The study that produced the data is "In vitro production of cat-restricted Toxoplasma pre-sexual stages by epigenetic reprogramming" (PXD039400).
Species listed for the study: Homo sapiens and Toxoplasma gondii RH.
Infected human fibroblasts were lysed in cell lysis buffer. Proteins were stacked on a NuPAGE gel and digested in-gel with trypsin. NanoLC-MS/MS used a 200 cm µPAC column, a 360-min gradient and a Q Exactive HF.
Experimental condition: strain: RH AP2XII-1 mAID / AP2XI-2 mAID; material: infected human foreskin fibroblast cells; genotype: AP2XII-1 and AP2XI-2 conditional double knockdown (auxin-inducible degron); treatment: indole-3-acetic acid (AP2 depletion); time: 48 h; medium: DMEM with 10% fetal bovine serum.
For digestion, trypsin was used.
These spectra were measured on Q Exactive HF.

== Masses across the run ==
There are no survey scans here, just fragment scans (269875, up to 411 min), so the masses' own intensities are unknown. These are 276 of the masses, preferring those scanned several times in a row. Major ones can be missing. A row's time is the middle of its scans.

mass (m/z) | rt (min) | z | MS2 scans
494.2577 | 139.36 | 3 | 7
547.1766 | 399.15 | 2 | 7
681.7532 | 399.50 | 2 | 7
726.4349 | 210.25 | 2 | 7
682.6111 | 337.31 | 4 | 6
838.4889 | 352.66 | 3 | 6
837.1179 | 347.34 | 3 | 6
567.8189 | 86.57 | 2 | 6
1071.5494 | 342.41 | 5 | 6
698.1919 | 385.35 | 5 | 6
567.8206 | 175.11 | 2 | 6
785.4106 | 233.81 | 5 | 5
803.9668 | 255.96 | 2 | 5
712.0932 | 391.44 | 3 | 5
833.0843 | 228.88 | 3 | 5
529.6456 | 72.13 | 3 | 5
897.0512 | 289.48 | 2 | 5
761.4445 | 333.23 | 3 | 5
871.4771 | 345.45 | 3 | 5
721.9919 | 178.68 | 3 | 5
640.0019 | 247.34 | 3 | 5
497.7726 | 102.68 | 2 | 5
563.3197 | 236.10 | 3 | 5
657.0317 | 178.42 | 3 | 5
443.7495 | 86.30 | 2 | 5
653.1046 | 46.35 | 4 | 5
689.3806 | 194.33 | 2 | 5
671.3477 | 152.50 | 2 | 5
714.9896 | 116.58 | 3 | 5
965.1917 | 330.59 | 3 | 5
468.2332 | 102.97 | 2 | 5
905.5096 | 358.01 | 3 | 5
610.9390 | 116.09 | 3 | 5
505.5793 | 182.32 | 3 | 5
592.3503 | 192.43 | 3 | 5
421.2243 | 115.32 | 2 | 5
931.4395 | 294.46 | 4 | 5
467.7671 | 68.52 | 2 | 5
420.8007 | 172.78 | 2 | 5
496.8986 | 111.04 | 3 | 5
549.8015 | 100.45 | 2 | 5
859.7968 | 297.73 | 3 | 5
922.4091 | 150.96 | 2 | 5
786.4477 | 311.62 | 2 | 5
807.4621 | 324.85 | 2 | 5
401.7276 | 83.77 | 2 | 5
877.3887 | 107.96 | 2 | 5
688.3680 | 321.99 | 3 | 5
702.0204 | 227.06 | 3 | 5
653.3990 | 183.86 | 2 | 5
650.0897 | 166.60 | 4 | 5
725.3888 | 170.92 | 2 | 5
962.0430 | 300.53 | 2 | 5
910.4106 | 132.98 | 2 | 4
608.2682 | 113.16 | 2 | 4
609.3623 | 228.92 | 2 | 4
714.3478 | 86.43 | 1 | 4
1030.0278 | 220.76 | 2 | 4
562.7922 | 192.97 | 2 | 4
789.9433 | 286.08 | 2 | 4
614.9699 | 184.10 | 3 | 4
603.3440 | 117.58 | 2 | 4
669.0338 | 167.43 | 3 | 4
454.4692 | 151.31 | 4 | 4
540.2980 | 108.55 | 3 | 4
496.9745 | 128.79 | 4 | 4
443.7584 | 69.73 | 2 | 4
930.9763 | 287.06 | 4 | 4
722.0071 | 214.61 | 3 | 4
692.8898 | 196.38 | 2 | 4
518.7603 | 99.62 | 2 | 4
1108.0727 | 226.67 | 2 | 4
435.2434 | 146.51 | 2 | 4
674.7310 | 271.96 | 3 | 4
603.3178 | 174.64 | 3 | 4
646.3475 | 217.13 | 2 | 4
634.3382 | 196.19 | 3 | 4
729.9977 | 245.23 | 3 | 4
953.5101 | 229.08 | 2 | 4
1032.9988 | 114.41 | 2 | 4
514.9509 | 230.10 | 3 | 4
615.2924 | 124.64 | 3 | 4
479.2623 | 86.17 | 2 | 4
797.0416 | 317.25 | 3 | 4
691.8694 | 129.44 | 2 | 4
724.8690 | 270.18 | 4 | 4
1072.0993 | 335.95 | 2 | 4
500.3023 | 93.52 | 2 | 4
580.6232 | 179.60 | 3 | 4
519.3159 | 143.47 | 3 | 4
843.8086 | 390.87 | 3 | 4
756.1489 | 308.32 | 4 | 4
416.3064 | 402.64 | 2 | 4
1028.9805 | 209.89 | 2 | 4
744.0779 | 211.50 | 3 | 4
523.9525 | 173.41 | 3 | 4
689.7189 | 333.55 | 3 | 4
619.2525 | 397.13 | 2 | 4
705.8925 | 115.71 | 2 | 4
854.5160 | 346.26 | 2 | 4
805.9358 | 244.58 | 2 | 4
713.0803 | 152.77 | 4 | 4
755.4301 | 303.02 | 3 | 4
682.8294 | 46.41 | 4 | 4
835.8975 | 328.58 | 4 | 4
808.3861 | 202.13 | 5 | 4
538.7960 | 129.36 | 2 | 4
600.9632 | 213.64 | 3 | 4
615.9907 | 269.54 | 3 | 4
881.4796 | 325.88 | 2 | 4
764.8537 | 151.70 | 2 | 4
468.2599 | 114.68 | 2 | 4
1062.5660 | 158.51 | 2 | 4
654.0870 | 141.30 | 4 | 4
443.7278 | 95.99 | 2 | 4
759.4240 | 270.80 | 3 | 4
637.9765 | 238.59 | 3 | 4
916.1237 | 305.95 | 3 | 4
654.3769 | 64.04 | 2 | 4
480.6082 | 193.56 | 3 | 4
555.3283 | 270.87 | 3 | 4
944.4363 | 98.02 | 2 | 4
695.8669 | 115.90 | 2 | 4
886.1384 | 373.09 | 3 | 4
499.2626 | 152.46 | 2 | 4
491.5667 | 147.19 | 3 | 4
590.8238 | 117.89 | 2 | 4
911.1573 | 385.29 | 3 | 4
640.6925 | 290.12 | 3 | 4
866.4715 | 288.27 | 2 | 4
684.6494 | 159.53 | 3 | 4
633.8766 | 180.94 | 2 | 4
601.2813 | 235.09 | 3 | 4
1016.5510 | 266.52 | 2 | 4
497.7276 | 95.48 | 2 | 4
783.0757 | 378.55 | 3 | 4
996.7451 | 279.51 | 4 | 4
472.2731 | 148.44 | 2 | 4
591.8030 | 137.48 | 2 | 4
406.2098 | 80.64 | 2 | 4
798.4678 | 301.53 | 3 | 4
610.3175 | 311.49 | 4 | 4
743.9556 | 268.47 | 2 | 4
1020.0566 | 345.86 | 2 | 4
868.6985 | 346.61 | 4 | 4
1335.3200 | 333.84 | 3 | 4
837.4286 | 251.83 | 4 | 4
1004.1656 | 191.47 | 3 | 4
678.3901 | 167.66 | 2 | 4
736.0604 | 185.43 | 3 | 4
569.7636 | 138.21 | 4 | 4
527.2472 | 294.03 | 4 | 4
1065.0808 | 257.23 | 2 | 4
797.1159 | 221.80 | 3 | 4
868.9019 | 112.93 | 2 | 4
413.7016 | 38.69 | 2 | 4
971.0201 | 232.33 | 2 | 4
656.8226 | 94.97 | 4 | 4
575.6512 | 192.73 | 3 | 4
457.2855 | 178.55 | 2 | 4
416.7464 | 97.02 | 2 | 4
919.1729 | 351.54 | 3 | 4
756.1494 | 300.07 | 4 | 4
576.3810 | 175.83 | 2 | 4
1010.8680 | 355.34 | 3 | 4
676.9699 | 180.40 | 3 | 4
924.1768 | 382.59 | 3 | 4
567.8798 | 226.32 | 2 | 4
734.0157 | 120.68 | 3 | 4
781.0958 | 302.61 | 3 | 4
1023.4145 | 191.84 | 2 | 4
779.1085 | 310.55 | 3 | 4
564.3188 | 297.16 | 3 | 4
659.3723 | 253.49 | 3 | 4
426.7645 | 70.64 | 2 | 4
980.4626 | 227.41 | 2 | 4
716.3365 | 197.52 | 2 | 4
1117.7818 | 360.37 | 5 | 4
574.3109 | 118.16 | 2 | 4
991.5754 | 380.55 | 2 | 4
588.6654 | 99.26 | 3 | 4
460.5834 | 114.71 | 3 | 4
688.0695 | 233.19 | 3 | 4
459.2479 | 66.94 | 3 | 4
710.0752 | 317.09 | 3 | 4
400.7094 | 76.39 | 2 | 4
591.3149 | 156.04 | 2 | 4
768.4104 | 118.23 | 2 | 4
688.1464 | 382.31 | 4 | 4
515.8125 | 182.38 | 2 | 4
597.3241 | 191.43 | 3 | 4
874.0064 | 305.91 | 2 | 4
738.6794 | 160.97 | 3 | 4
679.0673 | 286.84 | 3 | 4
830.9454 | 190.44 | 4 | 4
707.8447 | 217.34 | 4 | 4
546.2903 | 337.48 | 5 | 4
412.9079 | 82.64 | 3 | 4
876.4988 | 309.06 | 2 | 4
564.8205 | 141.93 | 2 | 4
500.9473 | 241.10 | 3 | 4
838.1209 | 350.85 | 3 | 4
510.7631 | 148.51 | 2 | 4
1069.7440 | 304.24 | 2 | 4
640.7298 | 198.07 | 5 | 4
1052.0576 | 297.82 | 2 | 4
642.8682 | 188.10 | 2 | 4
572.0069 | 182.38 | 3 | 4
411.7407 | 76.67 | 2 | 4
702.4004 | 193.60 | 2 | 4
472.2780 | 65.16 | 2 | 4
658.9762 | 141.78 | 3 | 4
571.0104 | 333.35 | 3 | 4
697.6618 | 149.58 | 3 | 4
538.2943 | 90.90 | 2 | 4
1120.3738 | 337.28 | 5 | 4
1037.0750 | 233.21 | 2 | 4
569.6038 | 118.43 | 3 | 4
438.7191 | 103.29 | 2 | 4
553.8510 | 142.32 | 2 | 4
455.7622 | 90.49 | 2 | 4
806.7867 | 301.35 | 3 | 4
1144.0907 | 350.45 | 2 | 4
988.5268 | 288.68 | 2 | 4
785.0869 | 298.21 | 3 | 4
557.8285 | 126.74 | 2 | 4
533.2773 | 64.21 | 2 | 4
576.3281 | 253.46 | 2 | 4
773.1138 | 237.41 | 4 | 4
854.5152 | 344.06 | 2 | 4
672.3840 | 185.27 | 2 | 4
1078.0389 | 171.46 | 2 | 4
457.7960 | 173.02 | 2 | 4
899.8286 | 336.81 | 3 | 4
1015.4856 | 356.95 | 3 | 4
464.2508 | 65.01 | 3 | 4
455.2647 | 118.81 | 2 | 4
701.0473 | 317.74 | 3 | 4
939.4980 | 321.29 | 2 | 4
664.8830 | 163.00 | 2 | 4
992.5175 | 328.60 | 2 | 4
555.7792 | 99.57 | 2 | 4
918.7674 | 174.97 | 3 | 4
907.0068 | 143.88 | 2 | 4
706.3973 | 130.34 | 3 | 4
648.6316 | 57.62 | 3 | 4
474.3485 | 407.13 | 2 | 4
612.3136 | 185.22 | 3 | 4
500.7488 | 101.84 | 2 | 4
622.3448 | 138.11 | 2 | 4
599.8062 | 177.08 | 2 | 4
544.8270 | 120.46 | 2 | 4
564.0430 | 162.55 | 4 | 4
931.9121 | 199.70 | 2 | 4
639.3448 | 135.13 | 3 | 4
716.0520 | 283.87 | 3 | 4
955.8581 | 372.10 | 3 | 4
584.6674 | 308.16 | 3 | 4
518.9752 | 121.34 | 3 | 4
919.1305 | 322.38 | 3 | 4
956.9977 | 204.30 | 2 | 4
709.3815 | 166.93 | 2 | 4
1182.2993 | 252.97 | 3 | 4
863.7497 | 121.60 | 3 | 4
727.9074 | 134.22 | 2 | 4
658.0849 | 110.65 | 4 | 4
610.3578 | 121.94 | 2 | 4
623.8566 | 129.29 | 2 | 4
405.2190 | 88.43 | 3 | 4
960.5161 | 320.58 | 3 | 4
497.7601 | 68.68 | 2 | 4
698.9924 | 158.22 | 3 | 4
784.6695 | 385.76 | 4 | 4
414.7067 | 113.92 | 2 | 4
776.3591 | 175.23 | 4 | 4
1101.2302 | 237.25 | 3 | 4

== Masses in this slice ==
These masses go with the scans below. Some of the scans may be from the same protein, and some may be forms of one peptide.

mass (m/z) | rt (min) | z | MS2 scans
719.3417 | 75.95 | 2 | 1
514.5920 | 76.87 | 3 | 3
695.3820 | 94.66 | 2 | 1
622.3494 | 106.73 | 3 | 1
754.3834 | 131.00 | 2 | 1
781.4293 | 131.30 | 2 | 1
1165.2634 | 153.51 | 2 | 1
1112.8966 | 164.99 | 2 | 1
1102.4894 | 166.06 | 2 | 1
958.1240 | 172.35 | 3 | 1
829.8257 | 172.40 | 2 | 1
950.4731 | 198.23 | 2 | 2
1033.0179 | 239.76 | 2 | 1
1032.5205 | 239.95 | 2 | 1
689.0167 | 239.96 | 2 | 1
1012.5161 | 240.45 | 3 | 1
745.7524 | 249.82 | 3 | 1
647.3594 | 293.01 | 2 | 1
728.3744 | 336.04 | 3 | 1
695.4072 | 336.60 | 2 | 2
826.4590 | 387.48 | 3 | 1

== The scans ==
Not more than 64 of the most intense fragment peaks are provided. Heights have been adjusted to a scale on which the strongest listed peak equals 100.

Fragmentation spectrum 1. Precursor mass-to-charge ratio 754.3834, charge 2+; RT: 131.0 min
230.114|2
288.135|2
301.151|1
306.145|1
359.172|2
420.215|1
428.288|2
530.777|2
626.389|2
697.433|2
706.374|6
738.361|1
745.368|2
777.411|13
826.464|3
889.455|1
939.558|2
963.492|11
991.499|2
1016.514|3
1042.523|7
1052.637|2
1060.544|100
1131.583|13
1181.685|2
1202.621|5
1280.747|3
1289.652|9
ID: AFSAAPWASTTLER (confidence 0.99)
From: Nucleoporin autopeptidase (BN1205_074610, B6KBH4, Toxoplasma gondii)
Peak annotations: 230.114 is internal SAA, 288.135 is b3-H2O, 306.145 is b3, 359.172 is b4-H2O, 530.777 is y9^2+, 706.374 is y6, 777.411 is y7, 963.492 is y8, 1060.544 is y9, 1131.583 is y10, 1202.621 is y11, 1289.652 is y12

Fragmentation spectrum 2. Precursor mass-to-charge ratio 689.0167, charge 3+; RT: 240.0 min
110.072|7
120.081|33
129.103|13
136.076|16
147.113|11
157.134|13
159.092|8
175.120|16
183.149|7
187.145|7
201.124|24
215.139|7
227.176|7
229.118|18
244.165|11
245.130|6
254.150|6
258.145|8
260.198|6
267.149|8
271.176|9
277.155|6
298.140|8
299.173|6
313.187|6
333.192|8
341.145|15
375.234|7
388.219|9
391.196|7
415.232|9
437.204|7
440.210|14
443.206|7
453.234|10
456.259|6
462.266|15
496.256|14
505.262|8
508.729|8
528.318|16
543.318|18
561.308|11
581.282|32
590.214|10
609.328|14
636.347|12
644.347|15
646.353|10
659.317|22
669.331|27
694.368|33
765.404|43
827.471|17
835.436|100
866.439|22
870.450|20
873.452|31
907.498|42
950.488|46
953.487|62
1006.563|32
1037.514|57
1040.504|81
ID: LTPDQVSPWSSTALQFMR via the M+1 peak (confidence 0.99)
From: Nucleoporin autopeptidase (BN1205_074610, B6KBH4, Toxoplasma gondii)
Peak annotations: 120.081 is imm F, 159.092 is imm W, 175.120 is y1, 187.145 is a2, 215.139 is b2, 313.187 is internal ALQ, 341.145 is internal PDQ, 440.210 is internal PDQV, 453.234 is y3, 581.282 is y4, 636.347 is b6-H2O, 694.368 is y5, 765.404 is y6, 866.439 is y7, 953.487 is y8, 1040.504 is y9

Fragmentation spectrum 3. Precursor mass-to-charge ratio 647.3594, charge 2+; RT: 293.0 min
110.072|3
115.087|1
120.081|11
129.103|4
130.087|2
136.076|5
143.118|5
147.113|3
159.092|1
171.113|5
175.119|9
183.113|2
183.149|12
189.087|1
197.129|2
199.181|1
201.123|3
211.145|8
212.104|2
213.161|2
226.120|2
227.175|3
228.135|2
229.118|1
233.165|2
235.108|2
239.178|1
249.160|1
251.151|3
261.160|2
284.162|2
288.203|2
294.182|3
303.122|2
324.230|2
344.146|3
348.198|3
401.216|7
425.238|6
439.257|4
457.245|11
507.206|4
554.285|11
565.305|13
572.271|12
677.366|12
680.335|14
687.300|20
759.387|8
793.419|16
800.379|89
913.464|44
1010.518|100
ID: GLLPILDDYFK (confidence 0.99)
From: Mismatch repair protein, putative (BN1205_071000, A0A0F7VBY6, Toxoplasma gondii)
Peak annotations: 120.081 is imm F, 129.103 is y1-H2O, 130.087 is y1-NH3, 136.076 is imm Y, 143.118 is a2, 147.113 is y1, 171.113 is b2, 183.149 is internal LP-CO, 199.181 is internal LL-CO, 201.123 is internal LD-CO, 211.145 is internal LP, 227.175 is internal LL, 229.118 is internal LD, 294.182 is y2, 324.230 is internal LLP, 344.146 is y5^2+, 439.257 is internal PILD, 457.245 is y3, 507.206 is internal LDDY, 554.285 is internal PILDD, 572.271 is y4, 687.300 is y5, 800.379 is y6, 913.464 is y7, 1010.518 is y8

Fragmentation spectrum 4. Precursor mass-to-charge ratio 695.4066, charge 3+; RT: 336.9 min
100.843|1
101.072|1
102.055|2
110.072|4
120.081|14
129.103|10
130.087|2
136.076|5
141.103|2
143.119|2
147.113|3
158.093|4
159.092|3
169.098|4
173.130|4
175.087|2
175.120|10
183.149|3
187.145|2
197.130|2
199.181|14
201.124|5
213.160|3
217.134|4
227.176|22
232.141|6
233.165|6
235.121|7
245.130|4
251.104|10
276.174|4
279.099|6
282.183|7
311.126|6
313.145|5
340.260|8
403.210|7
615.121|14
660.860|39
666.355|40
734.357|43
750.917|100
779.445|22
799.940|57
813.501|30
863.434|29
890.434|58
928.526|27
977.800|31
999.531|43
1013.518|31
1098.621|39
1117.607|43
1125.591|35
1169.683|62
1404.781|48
ID: LLLFPPPHAVADAVQNILR (confidence 0.90)
From: Mismatch repair protein, putative (BN1205_071000, A0A0F7VBY6, Toxoplasma gondii)
Peak annotations: 101.072 is imm Q, 110.072 is imm H, 120.081 is imm F, 158.093 is y1-NH3, 175.120 is y1, 199.181 is a2, 227.176 is b2, 340.260 is b3, 403.210 is internal PPHA, 750.917 is y14^2+, 813.501 is y7, 928.526 is y8, 1098.621 is y10, 1169.683 is y11

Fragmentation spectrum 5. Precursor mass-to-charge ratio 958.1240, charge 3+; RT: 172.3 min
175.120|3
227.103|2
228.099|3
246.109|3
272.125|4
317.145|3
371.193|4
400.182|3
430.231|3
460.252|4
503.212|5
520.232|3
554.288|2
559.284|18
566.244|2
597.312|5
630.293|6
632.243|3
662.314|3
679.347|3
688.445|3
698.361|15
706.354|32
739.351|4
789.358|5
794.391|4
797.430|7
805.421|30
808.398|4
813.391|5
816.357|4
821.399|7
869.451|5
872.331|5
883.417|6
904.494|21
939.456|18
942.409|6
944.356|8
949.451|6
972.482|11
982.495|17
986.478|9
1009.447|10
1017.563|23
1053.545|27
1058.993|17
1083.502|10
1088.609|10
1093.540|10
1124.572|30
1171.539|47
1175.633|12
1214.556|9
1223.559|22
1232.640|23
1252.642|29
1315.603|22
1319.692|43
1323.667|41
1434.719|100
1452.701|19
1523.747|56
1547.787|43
ID: SSAALTPEFEC(cam)GVAEAQAANAVTHGVER (confidence 0.99)
From: Mismatch repair protein, putative (BN1205_071000, A0A0F7VBY6, Toxoplasma gondii)
Peak annotations: 175.120 is y1, 227.103 is internal PE, 228.099 is b3-H2O, 246.109 is b3, 272.125 is internal AEA, 317.145 is b4, 371.193 is internal VAEA, 400.182 is internal AEAQ, 430.231 is b5, 460.252 is y4, 503.212 is internal PEFE, 554.288 is y11-NH3^2+, 597.312 is y5, 698.361 is y6, 739.351 is b8-H2O, 797.430 is y7, 982.495 is y9, 1053.545 is y10, 1124.572 is y11, 1171.539 is y22^2+, 1252.642 is y12, 1323.667 is y13, 1434.719 is y14-H2O, 1452.701 is y14, 1523.747 is y15

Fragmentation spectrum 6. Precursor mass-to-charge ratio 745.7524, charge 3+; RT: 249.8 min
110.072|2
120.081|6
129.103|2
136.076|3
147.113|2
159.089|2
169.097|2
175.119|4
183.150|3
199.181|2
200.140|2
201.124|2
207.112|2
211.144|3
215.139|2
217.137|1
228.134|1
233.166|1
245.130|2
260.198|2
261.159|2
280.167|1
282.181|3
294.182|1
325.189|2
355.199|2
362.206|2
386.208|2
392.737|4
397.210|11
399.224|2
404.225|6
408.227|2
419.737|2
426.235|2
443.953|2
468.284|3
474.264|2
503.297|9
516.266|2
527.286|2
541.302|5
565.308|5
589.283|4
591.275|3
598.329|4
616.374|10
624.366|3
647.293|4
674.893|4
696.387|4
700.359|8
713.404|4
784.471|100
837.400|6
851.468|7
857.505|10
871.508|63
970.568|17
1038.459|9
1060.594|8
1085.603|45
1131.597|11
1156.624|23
ID: GAPSLTAASLPLADVSPALVAASR (confidence 0.99)
From: Nucleoporin autopeptidase (BN1205_074610, B6KBH4, Toxoplasma gondii)
Peak annotations: 169.097 is internal AP, 175.119 is y1, 183.150 is internal LP-CO, 201.124 is internal SL, 211.144 is internal LP, 215.139 is internal LT, 282.181 is internal PLA, 355.199 is internal VSPA, 386.208 is y4-H2O, 392.737 is y8^2+, 397.210 is internal PLAD, 399.224 is internal PSLT, 404.225 is y4, 408.227 is b5-H2O, 426.235 is b5, 503.297 is y5, 527.286 is b6, 541.302 is internal PSLTAA, 598.329 is b7, 616.374 is y6, 674.893 is y14-H2O^2+, 784.471 is y8, 851.468 is b10-H2O, 871.508 is y9, 970.568 is y10, 1085.603 is y11, 1156.624 is y12

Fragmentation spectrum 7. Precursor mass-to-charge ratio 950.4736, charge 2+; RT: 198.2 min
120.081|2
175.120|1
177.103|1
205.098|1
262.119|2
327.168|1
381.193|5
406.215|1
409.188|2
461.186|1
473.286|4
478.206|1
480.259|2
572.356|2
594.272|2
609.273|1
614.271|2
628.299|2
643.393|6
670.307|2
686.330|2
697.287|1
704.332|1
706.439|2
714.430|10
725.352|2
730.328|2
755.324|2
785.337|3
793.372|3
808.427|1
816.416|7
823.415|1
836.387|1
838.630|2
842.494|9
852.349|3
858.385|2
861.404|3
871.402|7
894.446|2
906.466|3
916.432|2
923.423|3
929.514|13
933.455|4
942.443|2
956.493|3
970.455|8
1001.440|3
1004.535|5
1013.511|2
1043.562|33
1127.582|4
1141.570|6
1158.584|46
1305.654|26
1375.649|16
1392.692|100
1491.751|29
ID: GFGFVSFDNSQAAVNAIR (confidence 0.99)
From: Clustered-asparagine-rich protein (BN1205_059165, A0A125YFB5, Toxoplasma gondii)
Peak annotations: 120.081 is imm F, 175.120 is y1, 177.103 is a2, 205.098 is b2, 262.119 is b3, 381.193 is a4, 409.188 is b4, 473.286 is y4, 572.356 is y5, 643.393 is y6, 714.430 is y7, 842.494 is y8, 929.514 is y9, 1043.562 is y10, 1141.570 is y11-NH3, 1158.584 is y11, 1305.654 is y12, 1375.649 is y13-NH3, 1392.692 is y13, 1491.751 is y14

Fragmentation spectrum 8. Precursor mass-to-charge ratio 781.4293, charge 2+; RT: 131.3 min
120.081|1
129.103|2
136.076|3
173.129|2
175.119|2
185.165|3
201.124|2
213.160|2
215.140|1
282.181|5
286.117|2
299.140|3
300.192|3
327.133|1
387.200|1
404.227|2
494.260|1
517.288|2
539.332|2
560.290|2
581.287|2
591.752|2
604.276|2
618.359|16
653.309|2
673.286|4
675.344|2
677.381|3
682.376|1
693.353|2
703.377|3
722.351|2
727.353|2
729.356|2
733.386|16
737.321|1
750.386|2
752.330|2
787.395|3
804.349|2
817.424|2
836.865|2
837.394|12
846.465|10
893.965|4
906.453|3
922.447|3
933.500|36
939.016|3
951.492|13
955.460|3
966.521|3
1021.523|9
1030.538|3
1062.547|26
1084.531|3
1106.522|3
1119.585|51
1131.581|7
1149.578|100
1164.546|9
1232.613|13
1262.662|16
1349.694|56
ID: VLSISESIDTIQTR (confidence 0.99)
From: Uncharacterized protein (TGVEG_260520, V4ZIE7, Toxoplasma gondii)
Peak annotations: 173.129 is internal LS-CO, 175.119 is y1, 185.165 is a2, 201.124 is internal LS, 213.160 is b2, 215.140 is internal TI, 282.181 is b3-H2O, 300.192 is b3, 387.200 is y3-NH3, 404.227 is y3, 618.359 is y5, 675.344 is y12^2+, 733.386 is y6, 846.465 is y7, 933.500 is y8, 1062.547 is y9, 1149.578 is y10, 1262.662 is y11, 1349.694 is y12

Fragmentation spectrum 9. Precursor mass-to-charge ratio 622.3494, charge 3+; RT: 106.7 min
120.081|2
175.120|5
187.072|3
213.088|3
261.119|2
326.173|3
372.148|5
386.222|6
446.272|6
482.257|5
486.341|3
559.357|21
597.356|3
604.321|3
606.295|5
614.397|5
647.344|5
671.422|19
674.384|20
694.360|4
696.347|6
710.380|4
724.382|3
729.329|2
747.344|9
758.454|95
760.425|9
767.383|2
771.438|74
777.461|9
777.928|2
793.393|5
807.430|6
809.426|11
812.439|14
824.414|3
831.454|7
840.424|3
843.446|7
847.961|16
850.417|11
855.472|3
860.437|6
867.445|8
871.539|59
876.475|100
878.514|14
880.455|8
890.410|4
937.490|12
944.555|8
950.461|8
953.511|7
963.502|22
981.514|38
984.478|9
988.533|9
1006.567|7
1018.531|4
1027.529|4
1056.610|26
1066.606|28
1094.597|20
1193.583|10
ID: IGAAQRPDATLPDLVTAR (confidence 0.99)
From: Uncharacterized protein (TGVEG_260520, V4ZIE7, Toxoplasma gondii)
Peak annotations: 175.120 is y1, 213.088 is internal PD, 326.173 is internal LPD, 386.222 is y7^2+, 446.272 is y4, 482.257 is b10-H2O^2+, 559.357 is y5, 674.384 is y6, 710.380 is b14^2+, 771.438 is y7, 809.426 is b8, 812.439 is y15^2+, 847.961 is y16^2+, 876.475 is y17^2+, 880.455 is b9, 963.502 is b10-H2O, 981.514 is b10, 1056.610 is y10, 1066.606 is a11, 1094.597 is b11
Probable co-eluting peptide: DAGQISGLNVLR [z=2] - 187.072 is b2, 614.397 is y5, 671.422 is y6, 758.454 is y7, 871.539 is y8

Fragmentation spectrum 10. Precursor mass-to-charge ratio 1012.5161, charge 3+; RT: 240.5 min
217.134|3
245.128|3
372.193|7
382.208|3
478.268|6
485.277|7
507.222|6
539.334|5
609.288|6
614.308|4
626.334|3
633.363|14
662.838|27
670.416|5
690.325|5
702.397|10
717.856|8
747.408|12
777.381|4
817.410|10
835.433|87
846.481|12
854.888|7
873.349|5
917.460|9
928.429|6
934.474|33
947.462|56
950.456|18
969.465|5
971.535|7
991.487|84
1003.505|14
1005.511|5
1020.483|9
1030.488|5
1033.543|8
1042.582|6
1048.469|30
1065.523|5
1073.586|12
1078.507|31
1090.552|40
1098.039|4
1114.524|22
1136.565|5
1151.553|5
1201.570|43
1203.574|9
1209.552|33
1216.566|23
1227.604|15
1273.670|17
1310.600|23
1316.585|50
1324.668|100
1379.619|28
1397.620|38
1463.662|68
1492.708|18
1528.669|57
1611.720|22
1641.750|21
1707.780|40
ID: AGFAEADRETPAYLGGGVAENLVNPEFLK (confidence 0.90)
From: Nucleoporin autopeptidase (BN1205_074610, B6KBH4, Toxoplasma gondii)
Peak annotations: 633.363 is y5, 690.325 is b13^2+, 747.408 is y6, 846.481 is y7, 1020.483 is a10, 1030.488 is b21-NH3^2+, 1048.469 is b10, 1073.586 is y9, 1136.565 is b23-NH3^2+, 1216.566 is b12, 1273.670 is y11, 1379.619 is b13, 1492.708 is b14

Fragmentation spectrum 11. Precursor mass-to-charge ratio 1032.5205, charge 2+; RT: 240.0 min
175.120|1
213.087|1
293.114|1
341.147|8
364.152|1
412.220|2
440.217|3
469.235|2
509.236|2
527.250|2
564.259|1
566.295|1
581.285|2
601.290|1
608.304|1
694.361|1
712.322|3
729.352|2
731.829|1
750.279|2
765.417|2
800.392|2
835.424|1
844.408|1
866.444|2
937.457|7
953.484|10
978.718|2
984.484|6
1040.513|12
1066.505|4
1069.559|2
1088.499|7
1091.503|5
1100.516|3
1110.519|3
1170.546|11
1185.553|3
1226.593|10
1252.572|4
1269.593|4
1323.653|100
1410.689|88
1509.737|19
ID: LTPDQVSPWSSTALQFMR (confidence 0.99)
From: Nucleoporin autopeptidase (BN1205_074610, B6KBH4, Toxoplasma gondii)
Peak annotations: 175.120 is y1, 213.087 is internal PD, 341.147 is internal PDQ, 412.220 is internal QVSP, 564.259 is y4-NH3, 581.285 is y4, 694.361 is y5, 765.417 is y6, 866.444 is y7, 953.484 is y8, 1040.513 is y9, 1226.593 is y10, 1323.653 is y11, 1410.689 is y12, 1509.737 is y13

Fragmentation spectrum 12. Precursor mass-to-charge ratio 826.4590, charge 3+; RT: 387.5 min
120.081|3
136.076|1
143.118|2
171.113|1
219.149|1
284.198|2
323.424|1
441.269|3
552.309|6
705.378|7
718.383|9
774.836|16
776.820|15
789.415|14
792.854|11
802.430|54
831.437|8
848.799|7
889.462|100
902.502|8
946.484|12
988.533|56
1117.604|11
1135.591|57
ID: AVLYEAAALVDLLFVSPSEQTLK (confidence 0.90)
From: Uncharacterized protein (TGVEG_260520, V4ZIE7, Toxoplasma gondii)
Peak annotations: 120.081 is imm F, 136.076 is imm Y, 143.118 is a2, 171.113 is b2, 284.198 is b3, 441.269 is internal LVDL, 705.378 is y6, 718.383 is b7, 789.415 is b8, 802.430 is y7, 889.462 is y8, 902.502 is b9, 988.533 is y9, 1117.604 is y10-H2O, 1135.591 is y10

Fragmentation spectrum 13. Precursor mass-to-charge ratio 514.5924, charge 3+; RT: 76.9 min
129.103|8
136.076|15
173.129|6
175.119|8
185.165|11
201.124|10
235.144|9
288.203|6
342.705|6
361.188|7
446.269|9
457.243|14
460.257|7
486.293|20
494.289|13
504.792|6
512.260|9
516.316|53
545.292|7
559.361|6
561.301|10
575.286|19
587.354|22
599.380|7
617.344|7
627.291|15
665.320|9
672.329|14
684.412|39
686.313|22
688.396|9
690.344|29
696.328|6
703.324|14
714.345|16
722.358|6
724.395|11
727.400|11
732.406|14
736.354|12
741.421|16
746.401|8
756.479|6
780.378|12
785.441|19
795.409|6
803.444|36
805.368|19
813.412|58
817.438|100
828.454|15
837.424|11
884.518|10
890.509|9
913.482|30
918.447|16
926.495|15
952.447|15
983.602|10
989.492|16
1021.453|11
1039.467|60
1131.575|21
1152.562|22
ID: HLFNDSSGPALEVR (confidence 0.90)
From: Clustered-asparagine-rich protein (BN1205_059165, A0A125YFB5, Toxoplasma gondii)
Peak annotations: 175.119 is y1, 342.705 is y6^2+, 512.260 is b4, 516.316 is y4, 587.354 is y5, 627.291 is b5, 684.412 is y6, 724.395 is y7-NH3, 741.421 is y7, 828.454 is y8

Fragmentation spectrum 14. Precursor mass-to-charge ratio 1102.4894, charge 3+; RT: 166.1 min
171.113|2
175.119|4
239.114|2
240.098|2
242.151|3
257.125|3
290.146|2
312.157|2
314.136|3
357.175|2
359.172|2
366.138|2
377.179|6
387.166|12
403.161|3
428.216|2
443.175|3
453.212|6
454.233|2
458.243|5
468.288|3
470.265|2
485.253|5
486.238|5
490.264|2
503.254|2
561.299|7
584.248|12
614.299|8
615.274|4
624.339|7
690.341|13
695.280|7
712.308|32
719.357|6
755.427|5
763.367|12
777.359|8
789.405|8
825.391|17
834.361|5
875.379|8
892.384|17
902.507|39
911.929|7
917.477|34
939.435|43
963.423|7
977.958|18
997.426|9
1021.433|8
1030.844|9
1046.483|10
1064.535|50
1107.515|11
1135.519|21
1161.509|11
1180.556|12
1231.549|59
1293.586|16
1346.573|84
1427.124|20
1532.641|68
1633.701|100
ID: no reliable match

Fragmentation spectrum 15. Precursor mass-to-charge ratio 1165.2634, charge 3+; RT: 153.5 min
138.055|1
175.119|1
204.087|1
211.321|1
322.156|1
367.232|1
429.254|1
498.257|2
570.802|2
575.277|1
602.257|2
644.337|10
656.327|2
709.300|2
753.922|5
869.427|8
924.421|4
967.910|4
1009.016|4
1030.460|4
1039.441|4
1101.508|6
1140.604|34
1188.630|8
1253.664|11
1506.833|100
ID: ETTLASEEVSAPASVSC(cam)PAVPGVLPASAAVPDEKR via the M+1 peak (confidence 0.60)
From: Nucleoporin autopeptidase (BN1205_074610, B6KBH4, Toxoplasma gondii), if the peptide is right
Peak annotations: 175.119 is y1, 367.232 is internal PGVL, 498.257 is b5-H2O, 570.802 is y11^2+, 644.337 is y5, 753.922 is y15^2+, 1140.604 is y11, 1506.833 is y15

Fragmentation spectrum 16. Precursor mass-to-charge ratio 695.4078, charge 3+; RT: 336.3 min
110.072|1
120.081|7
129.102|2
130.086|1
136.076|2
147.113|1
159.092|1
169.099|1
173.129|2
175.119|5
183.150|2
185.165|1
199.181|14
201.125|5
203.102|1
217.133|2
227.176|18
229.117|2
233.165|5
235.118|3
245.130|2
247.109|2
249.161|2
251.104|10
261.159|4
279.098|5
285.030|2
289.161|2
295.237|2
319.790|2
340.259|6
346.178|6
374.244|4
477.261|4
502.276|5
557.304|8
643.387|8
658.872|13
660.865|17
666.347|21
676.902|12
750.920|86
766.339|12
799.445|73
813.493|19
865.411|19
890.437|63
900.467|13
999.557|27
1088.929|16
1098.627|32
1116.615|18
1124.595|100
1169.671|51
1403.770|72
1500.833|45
The same precursor as scan 4. Recurring here: that scan's b2, b3, y1, y7, y10, y11 and y14^2+.
ID: LLLFPPPHAVADAVQNILR (confidence 0.99)
From: Mismatch repair protein, putative (BN1205_071000, A0A0F7VBY6, Toxoplasma gondii)
Peak annotations: 110.072 is imm H, 120.081 is imm F, 175.119 is y1, 199.181 is a2, 217.133 is internal FP-CO, 227.176 is b2, 233.165 is internal LF-CO, 235.118 is internal PH, 245.130 is internal FP, 261.159 is internal LF, 340.259 is b3, 374.244 is internal LLF, 502.276 is internal PPHAV, 643.387 is y5, 750.920 is y14^2+, 799.445 is y15^2+, 813.493 is y7, 999.557 is y9, 1098.627 is y10, 1169.671 is y11, 1403.770 is y13, 1500.833 is y14

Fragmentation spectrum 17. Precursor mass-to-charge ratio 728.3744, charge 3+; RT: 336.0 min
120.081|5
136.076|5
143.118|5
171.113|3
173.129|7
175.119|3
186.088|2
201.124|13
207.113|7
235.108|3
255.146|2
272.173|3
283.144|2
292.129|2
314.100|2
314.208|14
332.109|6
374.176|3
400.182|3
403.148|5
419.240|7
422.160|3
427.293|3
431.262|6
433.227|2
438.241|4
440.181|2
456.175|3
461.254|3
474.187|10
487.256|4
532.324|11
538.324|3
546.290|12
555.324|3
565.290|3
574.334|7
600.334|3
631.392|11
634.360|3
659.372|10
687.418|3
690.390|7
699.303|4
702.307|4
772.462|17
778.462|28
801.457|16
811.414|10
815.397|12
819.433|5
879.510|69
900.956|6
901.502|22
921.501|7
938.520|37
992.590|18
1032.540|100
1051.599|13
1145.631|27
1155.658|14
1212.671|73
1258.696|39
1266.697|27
ID: SFFYEELSQLHNILSQAR via the M+1 peak (confidence 0.99)
From: Mismatch repair protein, putative (BN1205_071000, A0A0F7VBY6, Toxoplasma gondii)
Peak annotations: 120.081 is imm F, 136.076 is imm Y, 175.119 is y1, 207.113 is a2, 235.108 is b2, 314.208 is internal ILS, 422.160 is internal YEE, 440.181 is internal FYE, 461.254 is y4, 574.334 is y5, 687.418 is y6, 690.390 is y12^2+, 801.457 is y7, 819.433 is y14^2+, 900.956 is y15^2+, 921.501 is y8-NH3, 938.520 is y8, 1051.599 is y9, 1266.697 is y11

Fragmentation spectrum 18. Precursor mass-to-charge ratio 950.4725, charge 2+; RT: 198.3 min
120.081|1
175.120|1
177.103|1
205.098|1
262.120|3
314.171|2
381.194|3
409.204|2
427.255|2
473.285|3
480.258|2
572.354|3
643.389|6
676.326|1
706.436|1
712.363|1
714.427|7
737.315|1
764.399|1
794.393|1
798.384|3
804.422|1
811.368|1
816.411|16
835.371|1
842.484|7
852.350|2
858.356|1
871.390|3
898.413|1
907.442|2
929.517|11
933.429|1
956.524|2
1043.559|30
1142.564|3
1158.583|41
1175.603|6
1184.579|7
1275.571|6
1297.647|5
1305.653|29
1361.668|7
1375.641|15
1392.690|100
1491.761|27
Same precursor as scan 7 and at about the same time. Recurring here: scan 7's y7, y8, y9, y10, y11, y12, y13 and y14.
ID: GFGFVSFDNSQAAVNAIR (confidence 0.99)
From: Clustered-asparagine-rich protein (BN1205_059165, A0A125YFB5, Toxoplasma gondii)
Peak annotations: 120.081 is imm F, 175.120 is y1, 177.103 is a2, 205.098 is b2, 262.120 is b3, 473.285 is y4, 572.354 is y5, 643.389 is y6, 714.427 is y7, 842.484 is y8, 929.517 is y9, 1043.559 is y10, 1158.583 is y11, 1305.653 is y12, 1392.690 is y13, 1491.761 is y14
Probable co-eluting peptide: ELAILLGM(ox)LDPAEKDEK [z=2] - 314.171 is b3, 427.255 is b4, 816.411 is y7, 1361.668 is y12

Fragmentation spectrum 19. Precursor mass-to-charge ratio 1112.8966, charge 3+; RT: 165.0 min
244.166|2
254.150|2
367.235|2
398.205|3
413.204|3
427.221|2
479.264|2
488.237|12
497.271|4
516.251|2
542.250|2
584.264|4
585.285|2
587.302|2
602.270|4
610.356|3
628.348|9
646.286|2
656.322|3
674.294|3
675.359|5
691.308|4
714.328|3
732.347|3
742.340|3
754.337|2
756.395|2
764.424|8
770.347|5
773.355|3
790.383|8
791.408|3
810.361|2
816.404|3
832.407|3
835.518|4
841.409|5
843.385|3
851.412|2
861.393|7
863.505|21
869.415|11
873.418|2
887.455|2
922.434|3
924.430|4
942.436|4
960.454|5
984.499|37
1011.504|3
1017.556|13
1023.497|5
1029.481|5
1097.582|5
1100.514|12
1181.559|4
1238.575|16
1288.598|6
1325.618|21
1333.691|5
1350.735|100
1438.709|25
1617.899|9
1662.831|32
ID: ETTLASEEVSAPASVSC(cam)PAVPGVLPASAAVPDEK (confidence 0.90)
From: Nucleoporin autopeptidase (BN1205_074610, B6KBH4, Toxoplasma gondii)
Peak annotations: 254.150 is internal VPG, 367.235 is internal PGVL, 398.205 is internal PASAA, 427.221 is b4-H2O, 488.237 is y4, 497.271 is internal PASAAV, 585.285 is b6-H2O, 587.302 is y5, 714.328 is b7-H2O, 732.347 is b7, 816.404 is y8, 843.385 is b8-H2O, 861.393 is b8, 887.455 is y9, 942.436 is b9-H2O, 960.454 is b9, 984.499 is y10, 1029.481 is b10-H2O, 1097.582 is y11, 1100.514 is b11-H2O, 1333.691 is y14-NH3, 1350.735 is y14, 1617.899 is y17

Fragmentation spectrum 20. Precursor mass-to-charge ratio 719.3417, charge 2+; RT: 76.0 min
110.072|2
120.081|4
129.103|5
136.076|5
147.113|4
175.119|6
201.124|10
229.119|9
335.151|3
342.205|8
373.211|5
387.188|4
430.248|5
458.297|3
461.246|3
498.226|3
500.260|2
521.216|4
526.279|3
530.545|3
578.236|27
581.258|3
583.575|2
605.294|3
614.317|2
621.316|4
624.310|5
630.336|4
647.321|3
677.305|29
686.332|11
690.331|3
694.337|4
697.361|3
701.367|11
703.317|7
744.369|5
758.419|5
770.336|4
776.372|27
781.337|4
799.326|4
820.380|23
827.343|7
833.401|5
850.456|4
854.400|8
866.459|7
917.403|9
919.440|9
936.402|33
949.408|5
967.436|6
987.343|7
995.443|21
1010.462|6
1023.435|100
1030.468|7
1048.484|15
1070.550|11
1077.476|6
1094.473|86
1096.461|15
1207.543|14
ID: DILASC(cam)VVGGEC(cam)R via the M+2 peak (confidence 0.99)
From: Nucleoporin autopeptidase (BN1205_074610, B6KBH4, Toxoplasma gondii)
Peak annotations: 175.119 is y1, 201.124 is a2, 229.119 is b2, 335.151 is y2, 342.205 is b3, 521.216 is y4, 578.236 is y5, 677.305 is y6, 776.372 is y7, 936.402 is y8, 1023.435 is y9, 1094.473 is y10

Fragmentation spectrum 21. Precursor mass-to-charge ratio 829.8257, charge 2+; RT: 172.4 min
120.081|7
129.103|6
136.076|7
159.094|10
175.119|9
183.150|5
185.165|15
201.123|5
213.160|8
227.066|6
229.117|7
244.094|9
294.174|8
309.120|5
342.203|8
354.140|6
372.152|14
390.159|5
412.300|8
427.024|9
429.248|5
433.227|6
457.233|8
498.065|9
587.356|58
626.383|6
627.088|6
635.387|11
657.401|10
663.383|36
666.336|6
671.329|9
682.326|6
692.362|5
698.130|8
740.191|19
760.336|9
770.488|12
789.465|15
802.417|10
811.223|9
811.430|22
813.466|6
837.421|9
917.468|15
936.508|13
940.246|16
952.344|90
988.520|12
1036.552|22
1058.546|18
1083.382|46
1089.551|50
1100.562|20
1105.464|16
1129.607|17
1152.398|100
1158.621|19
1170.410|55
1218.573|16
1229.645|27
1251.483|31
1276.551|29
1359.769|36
ID: no peptide assigned
Some peaks fit a peptide that may have been co-isolated: LDLDLTADSQPPVFK [z=2] - 229.117 is b2, 342.203 is b3, 457.233 is b4, 587.356 is y5, 917.468 is y8, 1089.551 is y10

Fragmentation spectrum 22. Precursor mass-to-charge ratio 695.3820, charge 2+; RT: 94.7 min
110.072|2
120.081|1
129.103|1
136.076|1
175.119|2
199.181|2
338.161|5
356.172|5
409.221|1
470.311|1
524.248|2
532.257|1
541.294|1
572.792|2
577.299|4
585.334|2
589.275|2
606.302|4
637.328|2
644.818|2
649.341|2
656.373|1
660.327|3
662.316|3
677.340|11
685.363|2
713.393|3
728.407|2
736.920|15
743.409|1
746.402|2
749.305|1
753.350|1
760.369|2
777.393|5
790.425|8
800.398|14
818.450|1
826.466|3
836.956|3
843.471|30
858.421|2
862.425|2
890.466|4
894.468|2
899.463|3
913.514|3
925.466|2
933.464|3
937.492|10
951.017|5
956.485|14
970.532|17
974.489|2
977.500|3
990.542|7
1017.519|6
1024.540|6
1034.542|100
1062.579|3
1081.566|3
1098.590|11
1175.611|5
ID: TLNAFPSSGLVQR (confidence 0.75)
From: Nucleoporin autopeptidase (BN1205_074610, B6KBH4, Toxoplasma gondii), if the peptide is right
Peak annotations: 120.081 is imm F, 175.119 is y1, 728.407 is y7-H2O, 746.402 is y7, 800.398 is b8-H2O, 843.471 is y8, 990.542 is y9, 1175.611 is y11
Probable co-eluting peptide: STDQGVYLDFSR [z=2] - 409.221 is y3, 524.248 is y4, 637.328 is y5, 899.463 is y7, 956.485 is y8

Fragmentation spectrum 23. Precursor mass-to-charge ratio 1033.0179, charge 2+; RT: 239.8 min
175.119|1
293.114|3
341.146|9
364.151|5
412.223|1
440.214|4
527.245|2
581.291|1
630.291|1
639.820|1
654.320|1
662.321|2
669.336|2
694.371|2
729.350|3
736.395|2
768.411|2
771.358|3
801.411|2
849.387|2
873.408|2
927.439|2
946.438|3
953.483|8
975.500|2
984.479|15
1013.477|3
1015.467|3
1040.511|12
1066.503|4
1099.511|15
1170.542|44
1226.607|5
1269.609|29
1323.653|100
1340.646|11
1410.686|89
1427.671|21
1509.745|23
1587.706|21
ID: LTPDQVSPWSSTALQFMR via the M+1 peak (confidence 0.98)
From: Nucleoporin autopeptidase (BN1205_074610, B6KBH4, Toxoplasma gondii)
Peak annotations: 175.119 is y1, 341.146 is internal PDQ, 412.223 is internal QVSP, 440.214 is internal PDQV, 527.245 is internal PDQVS, 581.291 is y4, 630.291 is internal PWSSTA, 662.321 is y11^2+, 694.371 is y5, 953.483 is y8, 1040.511 is y9, 1226.607 is y10, 1323.653 is y11, 1410.686 is y12, 1509.745 is y13

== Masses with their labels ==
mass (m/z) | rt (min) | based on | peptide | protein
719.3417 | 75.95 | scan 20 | DILASC(cam)VVGGEC(cam)R via the M+2 peak | Nucleoporin autopeptidase (B6KBH4)
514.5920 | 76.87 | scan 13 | HLFNDSSGPALEVR | Clustered-asparagine-rich protein (A0A125YFB5)
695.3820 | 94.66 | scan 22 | TLNAFPSSGLVQR (uncertain) | Nucleoporin autopeptidase (B6KBH4), if the peptide is right
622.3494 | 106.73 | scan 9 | IGAAQRPDATLPDLVTAR | Uncharacterized protein (V4ZIE7)
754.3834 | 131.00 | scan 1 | AFSAAPWASTTLER | Nucleoporin autopeptidase (B6KBH4)
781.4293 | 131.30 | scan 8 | VLSISESIDTIQTR | Uncharacterized protein (V4ZIE7)
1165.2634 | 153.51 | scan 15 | ETTLASEEVSAPASVSC(cam)PAVPGVLPASAAVPDEKR via the M+1 peak (uncertain) | Nucleoporin autopeptidase (B6KBH4), if the peptide is right
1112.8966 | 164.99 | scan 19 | ETTLASEEVSAPASVSC(cam)PAVPGVLPASAAVPDEK | Nucleoporin autopeptidase (B6KBH4)
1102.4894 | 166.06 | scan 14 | unknown | -
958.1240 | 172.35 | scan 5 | SSAALTPEFEC(cam)GVAEAQAANAVTHGVER | Mismatch repair protein, putative (A0A0F7VBY6)
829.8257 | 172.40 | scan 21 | unknown | -
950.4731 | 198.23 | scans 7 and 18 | GFGFVSFDNSQAAVNAIR | Clustered-asparagine-rich protein (A0A125YFB5)
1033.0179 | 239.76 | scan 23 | LTPDQVSPWSSTALQFMR via the M+1 peak | Nucleoporin autopeptidase (B6KBH4)
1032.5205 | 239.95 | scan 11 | LTPDQVSPWSSTALQFMR | Nucleoporin autopeptidase (B6KBH4)
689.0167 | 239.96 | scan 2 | LTPDQVSPWSSTALQFMR via the M+1 peak | Nucleoporin autopeptidase (B6KBH4)
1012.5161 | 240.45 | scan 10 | AGFAEADRETPAYLGGGVAENLVNPEFLK | Nucleoporin autopeptidase (B6KBH4)
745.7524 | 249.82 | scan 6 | GAPSLTAASLPLADVSPALVAASR | Nucleoporin autopeptidase (B6KBH4)
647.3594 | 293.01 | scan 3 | GLLPILDDYFK | Mismatch repair protein, putative (A0A0F7VBY6)
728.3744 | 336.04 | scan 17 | SFFYEELSQLHNILSQAR via the M+1 peak | Mismatch repair protein, putative (A0A0F7VBY6)
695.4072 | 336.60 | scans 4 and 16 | LLLFPPPHAVADAVQNILR | Mismatch repair protein, putative (A0A0F7VBY6)
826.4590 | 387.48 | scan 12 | AVLYEAAALVDLLFVSPSEQTLK | Uncharacterized protein (V4ZIE7)

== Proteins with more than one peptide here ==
- Scans 1, 2, 6, 10, 11, 19, 20 and 23: 6 peptides of Nucleoporin autopeptidase (BN1205_074610, B6KBH4, Toxoplasma gondii). These scans cover residues 909-922, 939-956, 998-1031, 1361-1389, 1660-1683 and 2758-2770 of its 2894 residues. Scans 15 and 22 may belong here too.
- Scans 3, 4, 5, 16 and 17: 4 peptides of Mismatch repair protein, putative (BN1205_071000, A0A0F7VBY6, Toxoplasma gondii). These scans cover residues 721-739, 1026-1036, 1226-1253 and 1586-1603 of its 2167 residues.
- Scans 7, 13 and 18: 2 peptides of Clustered-asparagine-rich protein (BN1205_059165, A0A125YFB5, Toxoplasma gondii). These scans cover residues 70-83 and 208-225 of its 274 residues.
- Scans 8, 9 and 12: 3 peptides of Uncharacterized protein (TGVEG_260520, V4ZIE7, Toxoplasma gondii). These scans cover residues 302-324, 429-442 and 651-668 of its 742 residues.